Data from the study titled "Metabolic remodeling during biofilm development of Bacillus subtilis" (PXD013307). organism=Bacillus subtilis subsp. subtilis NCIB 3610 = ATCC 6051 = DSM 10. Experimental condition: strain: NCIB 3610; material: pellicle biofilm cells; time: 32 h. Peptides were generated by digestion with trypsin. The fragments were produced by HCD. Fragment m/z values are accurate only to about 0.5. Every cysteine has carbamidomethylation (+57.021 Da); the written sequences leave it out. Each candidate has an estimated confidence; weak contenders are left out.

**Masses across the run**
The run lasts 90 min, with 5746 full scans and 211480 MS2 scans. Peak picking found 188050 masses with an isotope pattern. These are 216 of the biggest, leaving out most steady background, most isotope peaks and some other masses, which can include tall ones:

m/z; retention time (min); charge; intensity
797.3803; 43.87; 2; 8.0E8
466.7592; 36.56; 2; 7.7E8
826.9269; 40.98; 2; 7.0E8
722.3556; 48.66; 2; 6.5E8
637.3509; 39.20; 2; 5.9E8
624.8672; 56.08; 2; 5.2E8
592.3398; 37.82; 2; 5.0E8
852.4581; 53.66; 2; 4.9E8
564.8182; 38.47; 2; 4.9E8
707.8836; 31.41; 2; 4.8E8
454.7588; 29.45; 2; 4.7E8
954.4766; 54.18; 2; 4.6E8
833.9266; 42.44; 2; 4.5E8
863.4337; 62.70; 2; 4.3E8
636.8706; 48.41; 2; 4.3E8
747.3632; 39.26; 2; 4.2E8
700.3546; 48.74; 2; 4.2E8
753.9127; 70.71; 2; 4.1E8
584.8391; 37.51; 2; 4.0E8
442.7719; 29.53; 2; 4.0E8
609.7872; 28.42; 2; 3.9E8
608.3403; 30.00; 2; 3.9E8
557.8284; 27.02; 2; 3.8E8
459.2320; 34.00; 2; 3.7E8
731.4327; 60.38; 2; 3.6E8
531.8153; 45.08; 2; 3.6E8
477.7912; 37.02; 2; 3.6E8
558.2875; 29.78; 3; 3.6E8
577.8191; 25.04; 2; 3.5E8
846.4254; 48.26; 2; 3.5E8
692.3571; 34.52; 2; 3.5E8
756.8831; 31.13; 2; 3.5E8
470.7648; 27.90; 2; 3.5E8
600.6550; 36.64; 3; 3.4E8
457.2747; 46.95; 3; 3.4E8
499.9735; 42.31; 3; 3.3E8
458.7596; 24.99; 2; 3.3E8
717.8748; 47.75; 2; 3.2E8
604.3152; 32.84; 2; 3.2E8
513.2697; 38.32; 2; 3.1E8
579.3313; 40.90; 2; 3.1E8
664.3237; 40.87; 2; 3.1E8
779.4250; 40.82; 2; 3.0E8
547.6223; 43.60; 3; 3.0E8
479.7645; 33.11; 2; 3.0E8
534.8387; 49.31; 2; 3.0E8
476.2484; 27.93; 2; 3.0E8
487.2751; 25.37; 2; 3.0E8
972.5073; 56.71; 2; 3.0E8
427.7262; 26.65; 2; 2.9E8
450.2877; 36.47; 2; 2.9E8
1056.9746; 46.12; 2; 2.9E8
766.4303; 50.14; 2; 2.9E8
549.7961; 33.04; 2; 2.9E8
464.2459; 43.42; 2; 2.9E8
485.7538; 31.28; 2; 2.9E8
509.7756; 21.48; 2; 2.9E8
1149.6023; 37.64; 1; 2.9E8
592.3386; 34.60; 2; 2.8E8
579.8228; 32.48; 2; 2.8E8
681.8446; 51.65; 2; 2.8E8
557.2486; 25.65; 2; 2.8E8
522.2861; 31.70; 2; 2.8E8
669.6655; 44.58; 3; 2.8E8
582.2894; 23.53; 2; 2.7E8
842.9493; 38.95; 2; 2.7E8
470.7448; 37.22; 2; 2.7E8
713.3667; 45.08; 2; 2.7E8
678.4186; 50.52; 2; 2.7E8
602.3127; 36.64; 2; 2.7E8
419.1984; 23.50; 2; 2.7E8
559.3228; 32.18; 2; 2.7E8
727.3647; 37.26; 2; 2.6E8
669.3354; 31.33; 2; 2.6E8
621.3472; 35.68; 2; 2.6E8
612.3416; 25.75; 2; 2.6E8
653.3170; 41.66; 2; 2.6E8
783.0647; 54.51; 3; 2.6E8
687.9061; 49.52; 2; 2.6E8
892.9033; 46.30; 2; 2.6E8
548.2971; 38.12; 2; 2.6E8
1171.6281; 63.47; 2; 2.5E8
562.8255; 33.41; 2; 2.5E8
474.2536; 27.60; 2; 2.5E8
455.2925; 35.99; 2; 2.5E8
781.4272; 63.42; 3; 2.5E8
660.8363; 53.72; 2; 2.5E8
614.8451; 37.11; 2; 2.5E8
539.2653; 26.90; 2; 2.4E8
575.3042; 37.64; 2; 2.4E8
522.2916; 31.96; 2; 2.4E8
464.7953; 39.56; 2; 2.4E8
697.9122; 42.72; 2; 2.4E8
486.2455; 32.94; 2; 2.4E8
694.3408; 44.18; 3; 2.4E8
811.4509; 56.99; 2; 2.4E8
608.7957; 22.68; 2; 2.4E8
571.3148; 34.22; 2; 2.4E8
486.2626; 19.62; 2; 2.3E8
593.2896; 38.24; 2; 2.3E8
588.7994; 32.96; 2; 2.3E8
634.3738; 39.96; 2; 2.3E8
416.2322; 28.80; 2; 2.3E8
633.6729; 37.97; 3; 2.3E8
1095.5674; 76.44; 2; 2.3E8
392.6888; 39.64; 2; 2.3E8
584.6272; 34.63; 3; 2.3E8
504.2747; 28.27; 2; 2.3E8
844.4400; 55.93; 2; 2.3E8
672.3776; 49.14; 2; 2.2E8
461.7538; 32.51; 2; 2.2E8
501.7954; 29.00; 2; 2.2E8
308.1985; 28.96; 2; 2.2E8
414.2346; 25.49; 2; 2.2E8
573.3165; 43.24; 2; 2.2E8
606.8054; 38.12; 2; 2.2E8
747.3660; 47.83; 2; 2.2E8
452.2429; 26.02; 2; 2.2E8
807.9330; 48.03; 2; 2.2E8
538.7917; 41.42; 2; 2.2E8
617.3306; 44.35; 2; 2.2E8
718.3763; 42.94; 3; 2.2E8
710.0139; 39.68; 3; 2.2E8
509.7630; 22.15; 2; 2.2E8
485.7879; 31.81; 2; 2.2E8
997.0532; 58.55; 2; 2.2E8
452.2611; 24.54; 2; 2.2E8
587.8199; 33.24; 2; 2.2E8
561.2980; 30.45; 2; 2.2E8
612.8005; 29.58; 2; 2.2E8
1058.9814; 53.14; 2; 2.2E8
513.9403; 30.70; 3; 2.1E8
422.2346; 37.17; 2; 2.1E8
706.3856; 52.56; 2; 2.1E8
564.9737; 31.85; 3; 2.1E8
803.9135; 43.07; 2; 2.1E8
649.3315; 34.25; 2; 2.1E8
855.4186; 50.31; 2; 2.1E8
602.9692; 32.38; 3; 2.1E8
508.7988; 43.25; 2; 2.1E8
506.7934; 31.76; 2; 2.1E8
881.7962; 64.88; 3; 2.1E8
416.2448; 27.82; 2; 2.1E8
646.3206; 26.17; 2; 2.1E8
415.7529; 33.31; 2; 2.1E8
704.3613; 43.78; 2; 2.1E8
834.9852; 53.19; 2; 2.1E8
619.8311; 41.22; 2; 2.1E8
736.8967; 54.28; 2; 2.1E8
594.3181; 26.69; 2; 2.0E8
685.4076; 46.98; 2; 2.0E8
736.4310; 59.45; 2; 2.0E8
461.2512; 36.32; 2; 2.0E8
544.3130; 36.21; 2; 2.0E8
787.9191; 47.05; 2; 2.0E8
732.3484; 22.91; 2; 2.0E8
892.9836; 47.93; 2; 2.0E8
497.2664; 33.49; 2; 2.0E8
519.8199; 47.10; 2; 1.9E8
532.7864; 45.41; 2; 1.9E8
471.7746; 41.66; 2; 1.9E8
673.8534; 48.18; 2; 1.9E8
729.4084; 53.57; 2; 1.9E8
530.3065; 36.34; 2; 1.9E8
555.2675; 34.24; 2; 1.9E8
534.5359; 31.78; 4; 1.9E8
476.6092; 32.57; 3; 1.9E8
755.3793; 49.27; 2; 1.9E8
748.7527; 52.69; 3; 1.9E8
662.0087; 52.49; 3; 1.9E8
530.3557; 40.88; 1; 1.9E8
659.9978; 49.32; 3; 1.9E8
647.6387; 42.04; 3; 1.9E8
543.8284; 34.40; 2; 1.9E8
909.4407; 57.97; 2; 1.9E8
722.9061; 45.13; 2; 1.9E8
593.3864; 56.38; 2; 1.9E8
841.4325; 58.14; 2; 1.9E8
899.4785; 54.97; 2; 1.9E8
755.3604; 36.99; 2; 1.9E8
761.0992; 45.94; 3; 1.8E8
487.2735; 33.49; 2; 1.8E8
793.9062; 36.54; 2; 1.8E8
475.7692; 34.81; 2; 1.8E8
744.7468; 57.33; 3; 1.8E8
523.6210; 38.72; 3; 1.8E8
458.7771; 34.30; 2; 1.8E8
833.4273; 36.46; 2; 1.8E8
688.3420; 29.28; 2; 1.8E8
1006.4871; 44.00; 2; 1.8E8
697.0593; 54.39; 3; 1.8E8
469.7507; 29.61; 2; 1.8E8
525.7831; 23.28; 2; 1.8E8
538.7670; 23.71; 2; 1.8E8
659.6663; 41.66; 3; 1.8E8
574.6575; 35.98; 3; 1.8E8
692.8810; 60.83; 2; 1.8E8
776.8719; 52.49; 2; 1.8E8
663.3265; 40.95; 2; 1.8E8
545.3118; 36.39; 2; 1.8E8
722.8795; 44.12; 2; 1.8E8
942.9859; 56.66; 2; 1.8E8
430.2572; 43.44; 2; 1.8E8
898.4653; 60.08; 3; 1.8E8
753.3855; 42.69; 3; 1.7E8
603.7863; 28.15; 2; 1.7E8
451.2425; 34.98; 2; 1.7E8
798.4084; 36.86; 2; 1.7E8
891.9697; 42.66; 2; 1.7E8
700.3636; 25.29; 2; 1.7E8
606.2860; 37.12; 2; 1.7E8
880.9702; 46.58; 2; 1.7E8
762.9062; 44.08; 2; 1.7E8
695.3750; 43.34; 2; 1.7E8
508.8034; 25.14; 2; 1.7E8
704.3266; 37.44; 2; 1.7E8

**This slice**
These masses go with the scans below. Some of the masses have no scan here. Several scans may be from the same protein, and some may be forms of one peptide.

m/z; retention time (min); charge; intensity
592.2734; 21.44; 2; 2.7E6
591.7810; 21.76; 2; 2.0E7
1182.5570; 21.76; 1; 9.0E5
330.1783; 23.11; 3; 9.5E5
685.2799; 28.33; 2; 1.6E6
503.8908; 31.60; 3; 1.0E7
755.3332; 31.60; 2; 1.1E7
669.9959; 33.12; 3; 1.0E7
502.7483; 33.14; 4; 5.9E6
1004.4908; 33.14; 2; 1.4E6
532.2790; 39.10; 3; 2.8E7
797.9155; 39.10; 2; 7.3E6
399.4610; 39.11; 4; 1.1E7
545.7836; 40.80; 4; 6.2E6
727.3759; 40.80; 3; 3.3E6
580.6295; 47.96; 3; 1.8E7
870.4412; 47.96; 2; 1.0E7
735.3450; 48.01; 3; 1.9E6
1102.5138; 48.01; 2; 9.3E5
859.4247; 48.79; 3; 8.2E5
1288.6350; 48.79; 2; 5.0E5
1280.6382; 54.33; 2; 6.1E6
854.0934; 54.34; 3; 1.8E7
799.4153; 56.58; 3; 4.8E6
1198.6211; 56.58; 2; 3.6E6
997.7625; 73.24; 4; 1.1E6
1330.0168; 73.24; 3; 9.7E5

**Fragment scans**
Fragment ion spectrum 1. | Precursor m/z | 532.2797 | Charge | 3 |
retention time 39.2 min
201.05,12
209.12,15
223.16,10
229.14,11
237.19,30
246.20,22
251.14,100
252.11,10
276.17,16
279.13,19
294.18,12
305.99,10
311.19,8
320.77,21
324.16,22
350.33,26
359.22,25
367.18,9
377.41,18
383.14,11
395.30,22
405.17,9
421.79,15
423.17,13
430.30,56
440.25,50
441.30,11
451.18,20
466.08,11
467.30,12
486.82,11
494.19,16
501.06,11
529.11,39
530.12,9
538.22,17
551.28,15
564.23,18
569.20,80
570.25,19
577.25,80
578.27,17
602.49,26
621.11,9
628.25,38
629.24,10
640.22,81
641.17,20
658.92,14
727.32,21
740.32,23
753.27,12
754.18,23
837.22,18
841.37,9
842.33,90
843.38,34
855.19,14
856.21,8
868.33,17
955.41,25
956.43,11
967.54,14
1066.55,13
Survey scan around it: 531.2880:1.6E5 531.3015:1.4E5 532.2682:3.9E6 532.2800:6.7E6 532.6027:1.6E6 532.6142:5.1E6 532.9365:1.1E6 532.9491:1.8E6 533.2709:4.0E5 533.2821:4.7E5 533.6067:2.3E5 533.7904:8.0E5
Assignment: DYIHVVDLAEGHVK, 99%
Matched peaks: [(246.20, "y2"), (383.14, "y3"), (440.25, "y4"), (569.20, "y5"), (640.22, "y6"), (320.77, "y6 2+"), (753.27, "y7"), (377.41, "y7 2+"), (868.33, "y8"), (967.54, "y9"), (1066.55, "y10"), (602.49, "y11 2+"), (658.92, "y12 2+"), (740.32, "y13 2+"), (279.13, "b2"), (529.11, "b4"), (628.25, "b5"), (727.32, "b6"), (842.33, "b7"), (421.79, "b7 2+"), (955.41, "b8"), (423.17, "y4-NH3"), (251.14, "a2"), (441.30, "y4 M+1"), (530.12, "b4 M+1"), (570.25, "y5 M+1"), (629.24, "b5 M+1"), (641.17, "y6 M+1"), (843.38, "b7 M+1"), (956.43, "b8 M+1")]

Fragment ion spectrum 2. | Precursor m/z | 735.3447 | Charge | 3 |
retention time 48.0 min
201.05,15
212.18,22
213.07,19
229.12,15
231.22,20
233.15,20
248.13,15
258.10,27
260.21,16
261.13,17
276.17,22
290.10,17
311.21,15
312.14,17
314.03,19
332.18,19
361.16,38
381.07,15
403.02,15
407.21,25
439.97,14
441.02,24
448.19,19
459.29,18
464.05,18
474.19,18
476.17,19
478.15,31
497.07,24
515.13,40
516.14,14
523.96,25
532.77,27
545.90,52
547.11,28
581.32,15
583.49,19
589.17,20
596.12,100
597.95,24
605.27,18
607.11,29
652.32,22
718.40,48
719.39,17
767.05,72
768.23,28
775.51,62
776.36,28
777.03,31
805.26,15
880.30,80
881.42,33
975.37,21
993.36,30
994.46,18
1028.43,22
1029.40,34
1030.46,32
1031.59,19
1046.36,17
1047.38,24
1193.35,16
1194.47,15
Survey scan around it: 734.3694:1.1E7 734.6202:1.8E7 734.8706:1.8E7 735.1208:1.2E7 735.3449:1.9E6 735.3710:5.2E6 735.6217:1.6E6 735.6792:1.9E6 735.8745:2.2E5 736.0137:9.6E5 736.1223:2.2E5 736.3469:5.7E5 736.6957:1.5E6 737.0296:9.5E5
Assignment: YYHNNLTGTFILCEAMEK, 99%
Matched peaks: [(276.17, "y2"), (407.21, "y3"), (478.15, "y4"), (607.11, "y5"), (767.05, "y6"), (880.30, "y7"), (993.36, "y8"), (464.05, "b3"), (805.26, "b6"), (403.02, "b6 2+"), (532.77, "b9 2+"), (1029.40, "b17 2+"), (258.10, "y2-H2O"), (589.17, "y5-H2O"), (975.37, "y8-H2O"), (1046.36, "b9-H2O"), (768.23, "y6 M+1"), (881.42, "y7 M+1"), (994.46, "y8 M+1")]

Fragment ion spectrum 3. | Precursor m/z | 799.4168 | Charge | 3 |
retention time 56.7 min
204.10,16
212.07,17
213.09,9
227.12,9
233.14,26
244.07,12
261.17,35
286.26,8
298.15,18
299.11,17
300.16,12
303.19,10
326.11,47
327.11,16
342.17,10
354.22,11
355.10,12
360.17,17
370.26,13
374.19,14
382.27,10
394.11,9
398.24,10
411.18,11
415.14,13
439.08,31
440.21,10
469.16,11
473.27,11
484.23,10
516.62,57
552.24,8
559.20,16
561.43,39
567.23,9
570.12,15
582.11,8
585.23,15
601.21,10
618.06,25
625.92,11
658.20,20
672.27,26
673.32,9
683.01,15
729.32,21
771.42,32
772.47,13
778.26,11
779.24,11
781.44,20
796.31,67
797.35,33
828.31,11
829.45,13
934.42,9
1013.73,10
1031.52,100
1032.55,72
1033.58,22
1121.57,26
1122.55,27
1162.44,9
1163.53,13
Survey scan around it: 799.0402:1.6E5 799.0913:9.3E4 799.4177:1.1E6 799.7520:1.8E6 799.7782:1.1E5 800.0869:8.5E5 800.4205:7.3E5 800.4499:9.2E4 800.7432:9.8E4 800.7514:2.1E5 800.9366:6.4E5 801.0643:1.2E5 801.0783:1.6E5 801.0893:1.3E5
Assignment: IGEDPNGIPNNLMPYVAQVAVGK, 99%
Matched peaks: [(204.10, "y2"), (303.19, "y3"), (374.19, "y4"), (473.27, "y5"), (601.21, "y6"), (672.27, "y7"), (771.42, "y8"), (934.42, "y9"), (1031.52, "y10"), (582.11, "y11 2+"), (415.14, "b4"), (796.31, "b8"), (1121.57, "b11"), (561.43, "b11 2+"), (618.06, "b12 2+"), (552.24, "b11-H2O 2+"), (484.23, "a5"), (673.32, "y7 M+1"), (772.47, "y8 M+1"), (797.35, "b8 M+1"), (1032.55, "y10 M+1")]

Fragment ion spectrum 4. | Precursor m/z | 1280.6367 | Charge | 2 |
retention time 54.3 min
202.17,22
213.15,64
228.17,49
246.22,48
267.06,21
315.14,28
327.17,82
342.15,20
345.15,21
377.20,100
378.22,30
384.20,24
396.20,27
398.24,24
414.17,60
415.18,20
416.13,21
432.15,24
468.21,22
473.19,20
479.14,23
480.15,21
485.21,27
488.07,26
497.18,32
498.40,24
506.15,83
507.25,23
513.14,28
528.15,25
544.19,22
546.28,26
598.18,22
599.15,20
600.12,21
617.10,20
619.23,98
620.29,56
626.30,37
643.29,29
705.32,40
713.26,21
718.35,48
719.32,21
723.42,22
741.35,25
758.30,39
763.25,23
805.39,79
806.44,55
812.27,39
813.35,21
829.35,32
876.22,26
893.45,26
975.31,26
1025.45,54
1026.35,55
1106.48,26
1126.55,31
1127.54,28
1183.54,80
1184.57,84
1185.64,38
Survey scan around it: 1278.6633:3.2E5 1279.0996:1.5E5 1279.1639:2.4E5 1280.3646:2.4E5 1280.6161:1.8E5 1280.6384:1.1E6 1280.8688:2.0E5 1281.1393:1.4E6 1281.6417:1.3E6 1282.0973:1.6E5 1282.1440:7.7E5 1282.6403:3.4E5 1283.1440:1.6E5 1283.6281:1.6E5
Assignment: VLNSTGADAYNLGTGTGYSVLEMVK, 99%
Matched peaks: [(246.22, "y2"), (377.20, "y3"), (506.15, "y4"), (619.23, "y5"), (718.35, "y6"), (805.39, "y7"), (1025.45, "y9"), (1126.55, "y10"), (1183.54, "y11"), (213.15, "b2"), (327.17, "b3"), (414.17, "b4"), (643.29, "b7"), (758.30, "b8"), (829.35, "b9"), (1106.48, "b11"), (228.17, "y2-H2O"), (396.20, "b4-H2O"), (497.18, "b5-H2O"), (626.30, "b7-NH3"), (741.35, "b8-NH3"), (812.27, "b9-NH3"), (975.31, "b10-NH3"), (544.19, "a6"), (378.22, "y3 M+1"), (415.18, "b4 M+1"), (507.25, "y4 M+1"), (719.32, "y6 M+1"), (813.35, "b9-NH3 M+1")]

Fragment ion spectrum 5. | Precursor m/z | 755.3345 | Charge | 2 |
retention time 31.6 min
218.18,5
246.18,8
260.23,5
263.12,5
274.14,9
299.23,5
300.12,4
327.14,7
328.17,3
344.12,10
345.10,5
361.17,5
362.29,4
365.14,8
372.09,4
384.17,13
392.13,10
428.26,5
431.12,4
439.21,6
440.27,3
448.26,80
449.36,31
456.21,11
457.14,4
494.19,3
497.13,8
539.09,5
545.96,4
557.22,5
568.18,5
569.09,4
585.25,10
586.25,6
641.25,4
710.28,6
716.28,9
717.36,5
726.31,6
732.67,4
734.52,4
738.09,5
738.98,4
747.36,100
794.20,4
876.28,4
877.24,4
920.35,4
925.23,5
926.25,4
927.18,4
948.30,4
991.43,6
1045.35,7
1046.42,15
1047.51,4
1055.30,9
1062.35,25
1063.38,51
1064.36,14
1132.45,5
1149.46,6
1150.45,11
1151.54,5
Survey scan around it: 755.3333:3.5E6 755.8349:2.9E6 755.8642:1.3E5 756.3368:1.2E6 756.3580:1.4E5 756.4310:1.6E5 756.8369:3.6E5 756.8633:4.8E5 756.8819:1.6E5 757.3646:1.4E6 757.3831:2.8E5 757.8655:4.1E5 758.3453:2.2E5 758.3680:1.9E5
Assignment: RGLEEMCADSWR, 99%
Matched peaks: [(361.17, "y2"), (448.26, "y3"), (794.20, "y6"), (925.23, "y7"), (327.14, "b3"), (456.21, "b4"), (585.25, "b5"), (716.28, "b6"), (876.28, "b7"), (1062.35, "b9"), (1149.46, "b10"), (344.12, "y2-NH3"), (431.12, "y3-NH3"), (439.21, "b4-NH3"), (568.18, "b5-NH3"), (1045.35, "b9-NH3"), (1132.45, "b10-NH3"), (299.23, "a3"), (428.26, "a4"), (557.22, "a5"), (449.36, "y3 M+1"), (457.14, "b4 M+1"), (717.36, "b6 M+1")]

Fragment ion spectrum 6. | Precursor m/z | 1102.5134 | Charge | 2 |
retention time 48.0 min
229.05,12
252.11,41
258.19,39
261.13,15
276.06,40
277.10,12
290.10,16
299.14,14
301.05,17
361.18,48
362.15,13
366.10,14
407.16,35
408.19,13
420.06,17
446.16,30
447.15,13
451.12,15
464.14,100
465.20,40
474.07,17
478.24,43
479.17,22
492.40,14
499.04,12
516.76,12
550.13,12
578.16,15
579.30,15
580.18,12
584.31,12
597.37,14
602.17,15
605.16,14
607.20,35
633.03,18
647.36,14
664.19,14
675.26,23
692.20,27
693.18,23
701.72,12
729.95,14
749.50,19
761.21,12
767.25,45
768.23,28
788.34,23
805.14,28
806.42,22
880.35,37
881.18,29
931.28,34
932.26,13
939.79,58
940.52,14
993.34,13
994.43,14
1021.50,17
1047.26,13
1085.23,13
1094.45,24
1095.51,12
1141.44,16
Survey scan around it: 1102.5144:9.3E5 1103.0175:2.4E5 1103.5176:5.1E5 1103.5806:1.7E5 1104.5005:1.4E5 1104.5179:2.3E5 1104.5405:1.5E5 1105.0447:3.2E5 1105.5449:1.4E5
Same neutral mass as scan 2, in a different charge state and at about the same time. Recurring here: scan 2's b3, y2, y3, y4, y5, y6, y7 and y8.
Assignment: YYHNNLTGTFILCEAMEK, 99%
Matched peaks: [(276.06, "y2"), (407.16, "y3"), (478.24, "y4"), (607.20, "y5"), (767.25, "y6"), (880.35, "y7"), (993.34, "y8"), (939.79, "y16 2+"), (464.14, "b3"), (578.16, "b4"), (692.20, "b5"), (446.16, "b3-H2O"), (675.26, "b5-NH3"), (788.34, "b6-NH3"), (299.14, "a2"), (550.13, "a4"), (664.19, "a5"), (408.19, "y3 M+1"), (465.20, "b3 M+1"), (768.23, "y6 M+1")]

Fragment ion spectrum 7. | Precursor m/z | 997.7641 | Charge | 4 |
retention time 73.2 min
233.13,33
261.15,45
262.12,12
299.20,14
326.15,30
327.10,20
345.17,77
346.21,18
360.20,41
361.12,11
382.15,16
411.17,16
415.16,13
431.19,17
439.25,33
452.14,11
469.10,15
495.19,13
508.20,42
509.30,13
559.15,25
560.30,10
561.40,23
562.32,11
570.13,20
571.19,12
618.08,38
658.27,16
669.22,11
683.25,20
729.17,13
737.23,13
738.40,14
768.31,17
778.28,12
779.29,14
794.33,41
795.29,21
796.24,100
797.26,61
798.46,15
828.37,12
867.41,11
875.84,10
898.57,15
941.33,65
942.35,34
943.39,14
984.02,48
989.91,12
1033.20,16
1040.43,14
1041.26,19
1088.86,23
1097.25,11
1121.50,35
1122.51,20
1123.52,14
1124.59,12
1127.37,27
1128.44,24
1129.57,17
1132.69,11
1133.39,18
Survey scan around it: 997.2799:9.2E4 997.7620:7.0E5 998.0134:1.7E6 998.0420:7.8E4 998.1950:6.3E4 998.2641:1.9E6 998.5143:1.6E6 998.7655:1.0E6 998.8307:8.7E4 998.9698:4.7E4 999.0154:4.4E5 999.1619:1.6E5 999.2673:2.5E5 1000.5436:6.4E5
Compared with scan 3, the neutral mass is about 1591.80 Da heavier. The peaks in common include scan 3's b4, b8 and b11.
Assignment: IGEDPNGIPNNLMPYVAQVAVGKLEQLSVFGNDYPTK, 90%
Matched peaks: [(345.17, "y3"), (508.20, "y4"), (737.23, "y6"), (794.33, "y7"), (941.33, "y8"), (1040.43, "y9"), (1127.37, "y10"), (1033.20, "y19 2+"), (1132.69, "y21 2+"), (415.16, "b4"), (683.25, "b7"), (796.24, "b8"), (1121.50, "b11"), (778.28, "b8-H2O"), (779.29, "b8-NH3"), (768.31, "a8"), (898.57, "y16 2+ or b17 2+"), (1097.25, "y20 2+ or b21 2+"), (509.30, "y4 M+1"), (795.29, "y7 M+1"), (797.26, "b8 M+1"), (942.35, "y8 M+1"), (1122.51, "b11 M+1"), (1128.44, "y10 M+1")]

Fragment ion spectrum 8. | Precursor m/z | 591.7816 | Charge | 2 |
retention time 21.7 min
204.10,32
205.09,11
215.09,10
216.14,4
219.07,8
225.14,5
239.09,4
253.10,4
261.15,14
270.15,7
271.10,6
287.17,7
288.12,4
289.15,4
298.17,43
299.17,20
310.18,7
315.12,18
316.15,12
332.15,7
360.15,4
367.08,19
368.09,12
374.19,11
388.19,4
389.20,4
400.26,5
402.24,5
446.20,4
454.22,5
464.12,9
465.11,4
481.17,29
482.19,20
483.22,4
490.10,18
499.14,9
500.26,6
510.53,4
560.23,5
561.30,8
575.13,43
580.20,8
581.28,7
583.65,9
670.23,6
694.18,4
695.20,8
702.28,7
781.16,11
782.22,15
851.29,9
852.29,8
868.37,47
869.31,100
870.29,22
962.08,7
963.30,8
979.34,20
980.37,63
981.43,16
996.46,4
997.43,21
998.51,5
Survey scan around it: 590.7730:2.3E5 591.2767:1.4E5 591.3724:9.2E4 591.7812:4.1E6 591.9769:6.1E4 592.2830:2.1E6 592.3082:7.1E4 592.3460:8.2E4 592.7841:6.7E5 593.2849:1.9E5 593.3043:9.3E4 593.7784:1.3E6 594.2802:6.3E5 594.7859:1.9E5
Assignment: WQSSNVNGYK, 99%
Matched peaks: [(310.18, "y2"), (367.08, "y3"), (481.17, "y4"), (580.20, "y5"), (868.37, "y8"), (996.46, "y9"), (499.14, "y9 2+"), (315.12, "b2"), (402.24, "b3"), (702.28, "b6"), (464.12, "y4-NH3"), (851.29, "y8-NH3"), (298.17, "b2-NH3"), (287.17, "a2"), (374.19, "a3")]

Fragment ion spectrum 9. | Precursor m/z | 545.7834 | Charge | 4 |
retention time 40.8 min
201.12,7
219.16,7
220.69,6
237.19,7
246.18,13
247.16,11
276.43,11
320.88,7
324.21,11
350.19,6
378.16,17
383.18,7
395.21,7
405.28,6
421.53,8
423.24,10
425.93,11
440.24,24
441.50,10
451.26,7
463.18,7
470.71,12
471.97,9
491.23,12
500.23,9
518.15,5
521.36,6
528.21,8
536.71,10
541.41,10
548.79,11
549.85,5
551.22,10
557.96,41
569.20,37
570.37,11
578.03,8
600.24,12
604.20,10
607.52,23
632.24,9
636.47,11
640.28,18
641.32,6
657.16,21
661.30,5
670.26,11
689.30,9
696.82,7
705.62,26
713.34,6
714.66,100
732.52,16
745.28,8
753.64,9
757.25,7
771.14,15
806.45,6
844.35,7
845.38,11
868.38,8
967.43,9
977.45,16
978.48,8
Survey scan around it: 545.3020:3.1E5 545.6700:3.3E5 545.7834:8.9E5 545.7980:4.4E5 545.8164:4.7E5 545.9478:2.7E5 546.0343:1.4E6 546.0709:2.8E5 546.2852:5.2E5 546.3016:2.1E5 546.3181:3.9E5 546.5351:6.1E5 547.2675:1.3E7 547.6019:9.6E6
Relative to scan 1, this peptide measures about 585.29 Da heavier. Shared peaks include that scan's y2, y3, y4, y5, y6, y6 2+, y8 and y9. Moved by the same mass, divided by the ion's charge: scan 1's b7 2+ to 714.66 (b13 2+ here).
Assignment: DGTGVRDYIHVVDLAEGHVK, 99%
Matched peaks: [(246.18, "y2"), (383.18, "y3"), (440.24, "y4"), (220.69, "y4 2+"), (569.20, "y5"), (640.28, "y6"), (320.88, "y6 2+"), (868.38, "y8"), (967.43, "y9"), (670.26, "y18 3+"), (689.30, "y19 3+"), (977.45, "b9"), (557.96, "b10 2+"), (607.52, "b11 2+"), (657.16, "b12 2+"), (714.66, "b13 2+"), (771.14, "b14 2+"), (806.45, "b15 2+"), (600.24, "b17 3+"), (423.24, "y4-NH3"), (548.79, "b10-H2O 2+"), (541.41, "prec-H2O 4+"), (570.37, "y5 M+1"), (641.32, "y6 M+1"), (978.48, "b9 M+1")]

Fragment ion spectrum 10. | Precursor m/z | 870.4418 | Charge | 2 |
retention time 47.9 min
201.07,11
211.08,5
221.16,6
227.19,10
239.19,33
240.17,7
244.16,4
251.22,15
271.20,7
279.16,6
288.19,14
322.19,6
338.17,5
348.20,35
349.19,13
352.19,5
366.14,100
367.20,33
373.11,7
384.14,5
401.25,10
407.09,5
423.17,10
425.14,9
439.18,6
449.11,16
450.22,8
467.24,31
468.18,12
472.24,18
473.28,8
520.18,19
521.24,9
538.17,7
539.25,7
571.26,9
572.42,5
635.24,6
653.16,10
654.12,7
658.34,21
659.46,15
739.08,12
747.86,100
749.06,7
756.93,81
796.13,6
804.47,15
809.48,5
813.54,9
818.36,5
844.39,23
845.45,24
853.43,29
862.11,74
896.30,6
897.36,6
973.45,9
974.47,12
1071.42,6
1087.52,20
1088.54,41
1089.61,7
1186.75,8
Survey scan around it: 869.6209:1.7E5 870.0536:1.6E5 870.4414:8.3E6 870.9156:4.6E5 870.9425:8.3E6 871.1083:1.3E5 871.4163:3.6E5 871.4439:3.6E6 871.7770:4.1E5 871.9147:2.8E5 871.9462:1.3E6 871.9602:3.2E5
Assignment: DLHTADNEWSVALLR, 99%
Matched peaks: [(288.19, "y2"), (401.25, "y3"), (472.24, "y4"), (571.26, "y5"), (658.34, "y6"), (844.39, "y7"), (423.17, "y7 2+"), (973.45, "y8"), (1087.52, "y9"), (366.14, "b3"), (467.24, "b4"), (538.17, "b5"), (653.16, "b6"), (896.30, "b8"), (271.20, "y2-NH3"), (211.08, "b2-H2O"), (348.20, "b3-H2O"), (449.11, "b4-H2O"), (520.18, "b5-H2O"), (635.24, "b6-H2O"), (201.07, "a2"), (338.17, "a3"), (439.18, "a4"), (367.20, "b3 M+1"), (468.18, "b4 M+1"), (473.28, "y4 M+1"), (521.24, "b5-H2O M+1")]

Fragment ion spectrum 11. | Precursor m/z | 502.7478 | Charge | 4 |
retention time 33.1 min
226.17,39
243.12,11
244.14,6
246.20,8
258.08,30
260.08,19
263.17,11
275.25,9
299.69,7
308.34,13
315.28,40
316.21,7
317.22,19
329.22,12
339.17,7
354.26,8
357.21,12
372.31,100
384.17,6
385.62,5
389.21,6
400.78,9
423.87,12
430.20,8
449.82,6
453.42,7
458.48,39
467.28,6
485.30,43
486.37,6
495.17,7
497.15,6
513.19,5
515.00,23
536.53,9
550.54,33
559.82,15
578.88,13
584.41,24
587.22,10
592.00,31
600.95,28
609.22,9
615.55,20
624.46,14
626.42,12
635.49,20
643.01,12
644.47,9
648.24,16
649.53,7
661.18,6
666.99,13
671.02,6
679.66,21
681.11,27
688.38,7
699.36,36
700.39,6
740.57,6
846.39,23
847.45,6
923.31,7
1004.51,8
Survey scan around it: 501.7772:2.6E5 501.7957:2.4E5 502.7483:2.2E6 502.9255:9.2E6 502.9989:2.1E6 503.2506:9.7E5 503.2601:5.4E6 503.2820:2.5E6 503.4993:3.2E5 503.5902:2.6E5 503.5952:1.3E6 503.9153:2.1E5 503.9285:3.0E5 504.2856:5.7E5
Assignment: FADRRPGDIATCFADPAK, 99%
Matched peaks: [(315.28, "y3"), (430.20, "y4"), (648.24, "y6"), (372.31, "b6 2+"), (400.78, "b7 2+"), (458.48, "b8 2+"), (515.00, "b9 2+"), (550.54, "b10 2+"), (600.95, "b11 2+"), (681.11, "b12 2+"), (624.46, "y12-H2O 2+")]

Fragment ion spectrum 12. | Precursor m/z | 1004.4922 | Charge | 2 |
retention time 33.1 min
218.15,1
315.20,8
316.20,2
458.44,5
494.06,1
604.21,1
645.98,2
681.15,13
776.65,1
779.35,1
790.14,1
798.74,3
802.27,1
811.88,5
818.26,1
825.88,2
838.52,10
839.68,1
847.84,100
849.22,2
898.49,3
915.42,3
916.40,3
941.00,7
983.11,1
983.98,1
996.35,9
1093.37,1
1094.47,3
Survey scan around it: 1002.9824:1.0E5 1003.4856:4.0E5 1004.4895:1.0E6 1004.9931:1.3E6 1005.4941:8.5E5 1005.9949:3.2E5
Assignment: FADRRPGDIATCFADPAK, 90%
Matched peaks: [(315.20, "y3"), (915.42, "b8"), (681.15, "b12 2+"), (847.84, "b15 2+"), (898.49, "b8-NH3"), (996.35, "prec-NH3 2+")]

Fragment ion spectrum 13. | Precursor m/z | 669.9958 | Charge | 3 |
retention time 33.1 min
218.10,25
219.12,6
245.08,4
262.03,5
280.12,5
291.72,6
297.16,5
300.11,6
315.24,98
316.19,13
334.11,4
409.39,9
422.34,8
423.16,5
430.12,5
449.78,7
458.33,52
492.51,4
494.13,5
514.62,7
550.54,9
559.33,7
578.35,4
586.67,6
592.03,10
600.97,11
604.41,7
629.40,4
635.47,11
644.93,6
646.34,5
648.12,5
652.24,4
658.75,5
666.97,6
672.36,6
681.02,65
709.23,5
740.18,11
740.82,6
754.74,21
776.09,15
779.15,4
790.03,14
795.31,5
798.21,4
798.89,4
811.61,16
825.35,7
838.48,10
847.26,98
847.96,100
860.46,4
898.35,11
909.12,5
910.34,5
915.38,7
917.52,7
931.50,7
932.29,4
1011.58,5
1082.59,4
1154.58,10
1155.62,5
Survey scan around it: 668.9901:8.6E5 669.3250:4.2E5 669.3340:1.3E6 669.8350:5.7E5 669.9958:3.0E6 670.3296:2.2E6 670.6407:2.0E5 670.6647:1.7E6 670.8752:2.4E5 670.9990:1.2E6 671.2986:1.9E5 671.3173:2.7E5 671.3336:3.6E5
Same neutral mass as scan 11, at another charge and at about the same time. The peaks in common include that scan's b8 2+, b10 2+, b11 2+, b12 2+, y3 and y4.
Assignment: FADRRPGDIATCFADPAK, 99%
Matched peaks: [(218.10, "y2"), (315.24, "y3"), (430.12, "y4"), (334.11, "b3"), (646.34, "b5"), (915.38, "b8"), (458.33, "b8 2+"), (550.54, "b10 2+"), (600.97, "b11 2+"), (681.02, "b12 2+"), (754.74, "b13 2+"), (790.03, "b14 2+"), (847.26, "b15 2+"), (297.16, "y3-H2O"), (629.40, "b5-NH3"), (898.35, "b8-NH3")]

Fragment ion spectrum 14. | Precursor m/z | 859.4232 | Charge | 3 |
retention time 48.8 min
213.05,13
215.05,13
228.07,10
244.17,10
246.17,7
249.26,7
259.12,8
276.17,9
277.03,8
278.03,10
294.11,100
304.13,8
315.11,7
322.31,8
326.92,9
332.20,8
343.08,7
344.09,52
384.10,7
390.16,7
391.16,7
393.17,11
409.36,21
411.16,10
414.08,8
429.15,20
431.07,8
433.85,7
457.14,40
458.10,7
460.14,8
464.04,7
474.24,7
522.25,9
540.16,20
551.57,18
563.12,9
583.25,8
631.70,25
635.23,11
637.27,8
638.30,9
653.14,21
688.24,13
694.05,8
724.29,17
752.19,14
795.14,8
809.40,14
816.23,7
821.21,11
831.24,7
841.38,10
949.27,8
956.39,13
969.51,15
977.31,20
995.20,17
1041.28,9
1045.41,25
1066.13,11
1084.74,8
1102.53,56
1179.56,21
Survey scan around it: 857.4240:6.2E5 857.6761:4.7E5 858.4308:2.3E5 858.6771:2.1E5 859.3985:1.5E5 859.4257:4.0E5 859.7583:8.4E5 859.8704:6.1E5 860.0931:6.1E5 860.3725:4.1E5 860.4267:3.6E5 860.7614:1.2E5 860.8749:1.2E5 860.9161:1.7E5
Compared with scan 4, this peptide measures about 15.99 Da heavier. Shared peaks include scan 4's b2, b3, b4 and y2. Moved by the same mass: scan 4's y3 to 393.17, y4 to 522.25, y5 to 635.23, y7 to 821.21, y9 to 1041.28.
Assignment: VLNSTGADAYNLGTGTGYSVLEM[Oxidation]VK, 90%
Matched peaks: [(246.17, "y2"), (393.17, "y3"), (522.25, "y4"), (635.23, "y5"), (821.21, "y7"), (411.16, "y7 2+"), (1041.28, "y9"), (213.05, "b2"), (326.92, "b3"), (414.08, "b4"), (228.07, "y2-H2O")]

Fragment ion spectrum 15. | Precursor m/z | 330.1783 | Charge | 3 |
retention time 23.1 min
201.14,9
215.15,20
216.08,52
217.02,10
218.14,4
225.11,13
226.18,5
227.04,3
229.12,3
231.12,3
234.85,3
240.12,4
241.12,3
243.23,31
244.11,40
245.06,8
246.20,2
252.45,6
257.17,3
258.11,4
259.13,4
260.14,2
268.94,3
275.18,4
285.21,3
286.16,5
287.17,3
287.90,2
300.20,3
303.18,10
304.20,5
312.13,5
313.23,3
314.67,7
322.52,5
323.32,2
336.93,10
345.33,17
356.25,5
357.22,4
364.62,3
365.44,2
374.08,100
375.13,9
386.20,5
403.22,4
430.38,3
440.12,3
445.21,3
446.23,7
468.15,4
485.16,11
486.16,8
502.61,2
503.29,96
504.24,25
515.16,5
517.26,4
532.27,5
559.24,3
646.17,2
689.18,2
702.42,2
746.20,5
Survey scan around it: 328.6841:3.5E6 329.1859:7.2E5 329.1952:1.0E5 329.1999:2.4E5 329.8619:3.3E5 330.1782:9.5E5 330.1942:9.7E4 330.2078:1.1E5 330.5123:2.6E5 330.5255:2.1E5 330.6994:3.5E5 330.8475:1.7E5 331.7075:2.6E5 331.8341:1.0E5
Assignment: ELGWEAKR, 99%
Matched peaks: [(303.18, "y2"), (503.29, "y4"), (345.33, "y5 2+"), (300.20, "b3"), (244.11, "b4 2+"), (285.21, "y2-H2O"), (356.25, "y3-H2O"), (225.11, "b2-H2O"), (215.15, "a2"), (243.23, "b2 or y4-H2O 2+"), (374.08, "y3 or y6 2+"), (504.24, "y4 M+1")]

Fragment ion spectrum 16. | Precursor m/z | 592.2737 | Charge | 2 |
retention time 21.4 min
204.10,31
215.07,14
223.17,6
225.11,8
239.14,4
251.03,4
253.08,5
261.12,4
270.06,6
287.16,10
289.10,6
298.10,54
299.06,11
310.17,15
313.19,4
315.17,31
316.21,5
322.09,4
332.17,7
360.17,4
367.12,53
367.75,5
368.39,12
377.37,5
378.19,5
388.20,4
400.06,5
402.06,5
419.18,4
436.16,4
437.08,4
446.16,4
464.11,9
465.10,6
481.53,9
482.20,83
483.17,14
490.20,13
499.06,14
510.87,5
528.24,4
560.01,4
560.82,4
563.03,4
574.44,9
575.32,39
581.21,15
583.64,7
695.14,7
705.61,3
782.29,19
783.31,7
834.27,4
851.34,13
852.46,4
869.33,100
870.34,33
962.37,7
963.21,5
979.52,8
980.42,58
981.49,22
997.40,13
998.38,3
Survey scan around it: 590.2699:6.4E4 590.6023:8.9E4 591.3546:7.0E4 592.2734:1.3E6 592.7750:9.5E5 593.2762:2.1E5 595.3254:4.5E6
Against scan 8, the neutral mass is about 0.98 Da heavier. Recurring here: that scan's b2, b3, y2, y3 and y9 2+.
Assignment: WQSSNVN[Deamidated]GYK, 98%
Matched peaks: [(310.17, "y2"), (367.12, "y3"), (482.20, "y4"), (581.21, "y5"), (782.29, "y7"), (869.33, "y8"), (997.40, "y9"), (499.06, "y9 2+"), (315.17, "b2"), (402.06, "b3"), (464.11, "y4-H2O"), (851.34, "y8-H2O"), (980.42, "y9-NH3"), (490.20, "y9-H2O 2+"), (298.10, "b2-NH3"), (287.16, "a2"), (483.17, "y4 M+1"), (783.31, "y7 M+1"), (852.46, "y8-H2O M+1"), (870.34, "y8 M+1"), (981.49, "y9-NH3 M+1"), (998.38, "y9 M+1")]

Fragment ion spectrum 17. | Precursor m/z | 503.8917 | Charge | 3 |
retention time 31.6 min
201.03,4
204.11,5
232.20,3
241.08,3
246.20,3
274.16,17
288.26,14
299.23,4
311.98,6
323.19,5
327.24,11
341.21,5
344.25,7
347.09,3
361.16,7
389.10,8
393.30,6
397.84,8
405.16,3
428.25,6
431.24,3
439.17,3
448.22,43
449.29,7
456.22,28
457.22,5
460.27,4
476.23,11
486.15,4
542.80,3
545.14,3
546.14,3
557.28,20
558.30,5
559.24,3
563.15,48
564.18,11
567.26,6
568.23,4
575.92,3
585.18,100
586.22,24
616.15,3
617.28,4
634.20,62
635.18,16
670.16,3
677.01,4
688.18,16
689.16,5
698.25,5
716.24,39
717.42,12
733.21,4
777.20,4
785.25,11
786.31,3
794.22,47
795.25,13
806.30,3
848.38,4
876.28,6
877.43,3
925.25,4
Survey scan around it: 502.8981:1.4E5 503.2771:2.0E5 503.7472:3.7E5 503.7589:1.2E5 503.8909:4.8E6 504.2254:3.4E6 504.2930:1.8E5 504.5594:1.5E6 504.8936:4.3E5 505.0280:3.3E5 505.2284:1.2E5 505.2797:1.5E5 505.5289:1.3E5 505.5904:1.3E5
Same neutral mass as scan 5, in a different charge state and at about the same time. Shared peaks include that scan's b4, b5, b6, b7, y2, y3, y6 and y7.
Assignment: RGLEEMCADSWR, 99%
Matched peaks: [(361.16, "y2"), (448.22, "y3"), (563.15, "y4"), (634.20, "y5"), (794.22, "y6"), (397.84, "y6 2+"), (925.25, "y7"), (327.24, "b3"), (456.22, "b4"), (585.18, "b5"), (716.24, "b6"), (876.28, "b7"), (545.14, "y4-H2O"), (546.14, "y4-NH3"), (567.26, "b5-H2O"), (698.25, "b6-H2O"), (299.23, "a3"), (557.28, "a5"), (449.29, "y3 M+1"), (457.22, "b4 M+1"), (564.18, "y4 M+1"), (586.22, "b5 M+1"), (635.18, "y5 M+1"), (717.42, "b6 M+1"), (795.25, "y6 M+1"), (877.43, "b7 M+1")]

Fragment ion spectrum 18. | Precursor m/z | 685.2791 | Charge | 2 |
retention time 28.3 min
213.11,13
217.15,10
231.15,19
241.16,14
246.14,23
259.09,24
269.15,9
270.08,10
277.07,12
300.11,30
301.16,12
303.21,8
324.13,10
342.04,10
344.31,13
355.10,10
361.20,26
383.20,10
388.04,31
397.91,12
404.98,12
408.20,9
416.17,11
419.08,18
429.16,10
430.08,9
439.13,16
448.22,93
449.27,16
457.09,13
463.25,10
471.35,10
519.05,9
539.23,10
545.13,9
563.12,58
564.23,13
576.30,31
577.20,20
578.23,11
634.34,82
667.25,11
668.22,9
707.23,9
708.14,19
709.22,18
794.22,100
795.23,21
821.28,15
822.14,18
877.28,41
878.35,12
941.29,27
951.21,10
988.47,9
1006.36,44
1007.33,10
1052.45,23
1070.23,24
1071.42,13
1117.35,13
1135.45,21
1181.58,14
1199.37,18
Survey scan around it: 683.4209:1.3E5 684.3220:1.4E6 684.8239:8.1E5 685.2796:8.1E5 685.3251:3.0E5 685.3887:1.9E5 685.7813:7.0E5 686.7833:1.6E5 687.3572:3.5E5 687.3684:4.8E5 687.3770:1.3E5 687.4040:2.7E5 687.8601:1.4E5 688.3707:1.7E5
Relative to scan 17, the neutral mass is about 140.11 Da lighter. Shared peaks include scan 17's y2, y3, y4, y5, y6 and y6 2+. Shifted by that mass: that scan's b6 to 576.30 (b5 here).
Assignment: GLEEM[Oxidation]CADSWR, 99%
Matched peaks: [(361.20, "y2"), (448.22, "y3"), (563.12, "y4"), (634.34, "y5"), (794.22, "y6"), (397.91, "y6 2+"), (941.29, "y7"), (471.35, "y7 2+"), (1070.23, "y8"), (1199.37, "y9"), (300.11, "b3"), (429.16, "b4"), (576.30, "b5"), (545.13, "y4-H2O"), (449.27, "y3 M+1"), (564.23, "y4 M+1"), (795.23, "y6 M+1"), (1071.42, "y8 M+1")]

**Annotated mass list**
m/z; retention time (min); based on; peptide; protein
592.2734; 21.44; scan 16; WQSSNVN[Deamidated]GYK; galE
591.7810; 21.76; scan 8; WQSSNVNGYK; galE
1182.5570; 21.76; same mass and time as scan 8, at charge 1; WQSSNVNGYK; galE
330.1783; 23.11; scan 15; ELGWEAKR; galE
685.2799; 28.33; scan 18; GLEEM[Oxidation]CADSWR; galE
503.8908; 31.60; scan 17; RGLEEMCADSWR; galE
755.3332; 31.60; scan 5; RGLEEMCADSWR; galE
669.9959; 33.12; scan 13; FADRRPGDIATCFADPAK; galE
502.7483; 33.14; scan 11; FADRRPGDIATCFADPAK; galE
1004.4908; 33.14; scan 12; FADRRPGDIATCFADPAK; galE
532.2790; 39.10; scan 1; DYIHVVDLAEGHVK; galE
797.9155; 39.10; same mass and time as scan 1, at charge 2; DYIHVVDLAEGHVK; galE
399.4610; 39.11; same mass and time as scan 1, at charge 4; DYIHVVDLAEGHVK; galE
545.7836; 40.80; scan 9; DGTGVRDYIHVVDLAEGHVK; galE
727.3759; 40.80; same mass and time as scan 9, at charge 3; DGTGVRDYIHVVDLAEGHVK; galE
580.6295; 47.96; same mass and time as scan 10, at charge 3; DLHTADNEWSVALLR; galE
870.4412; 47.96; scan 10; DLHTADNEWSVALLR; galE
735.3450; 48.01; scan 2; YYHNNLTGTFILCEAMEK; galE
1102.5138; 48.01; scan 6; YYHNNLTGTFILCEAMEK; galE
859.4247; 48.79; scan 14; VLNSTGADAYNLGTGTGYSVLEM[Oxidation]VK; galE
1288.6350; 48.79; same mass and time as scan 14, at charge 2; VLNSTGADAYNLGTGTGYSVLEM[Oxidation]VK; galE
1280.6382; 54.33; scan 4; VLNSTGADAYNLGTGTGYSVLEMVK; galE
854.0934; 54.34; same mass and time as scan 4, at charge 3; VLNSTGADAYNLGTGTGYSVLEMVK; galE
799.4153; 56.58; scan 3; IGEDPNGIPNNLMPYVAQVAVGK; galE
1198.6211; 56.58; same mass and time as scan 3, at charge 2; IGEDPNGIPNNLMPYVAQVAVGK; galE
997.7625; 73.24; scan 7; IGEDPNGIPNNLMPYVAQVAVGKLEQLSVFGNDYPTK; galE
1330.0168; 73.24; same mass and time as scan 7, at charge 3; IGEDPNGIPNNLMPYVAQVAVGKLEQLSVFGNDYPTK; galE

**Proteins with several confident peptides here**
- Scans 1, 2, 3, 4, 5, 6, 7, 8, 9, 10, 11, 12, 13, 14, 15, 16, 17 and 18: 12 peptides of UDP-glucose 4-epimerase (galE, P55180). These scans cover residues 96-113, 161-175, 188-244, 249-273, 287-304 and 308-336 of its 339 residues.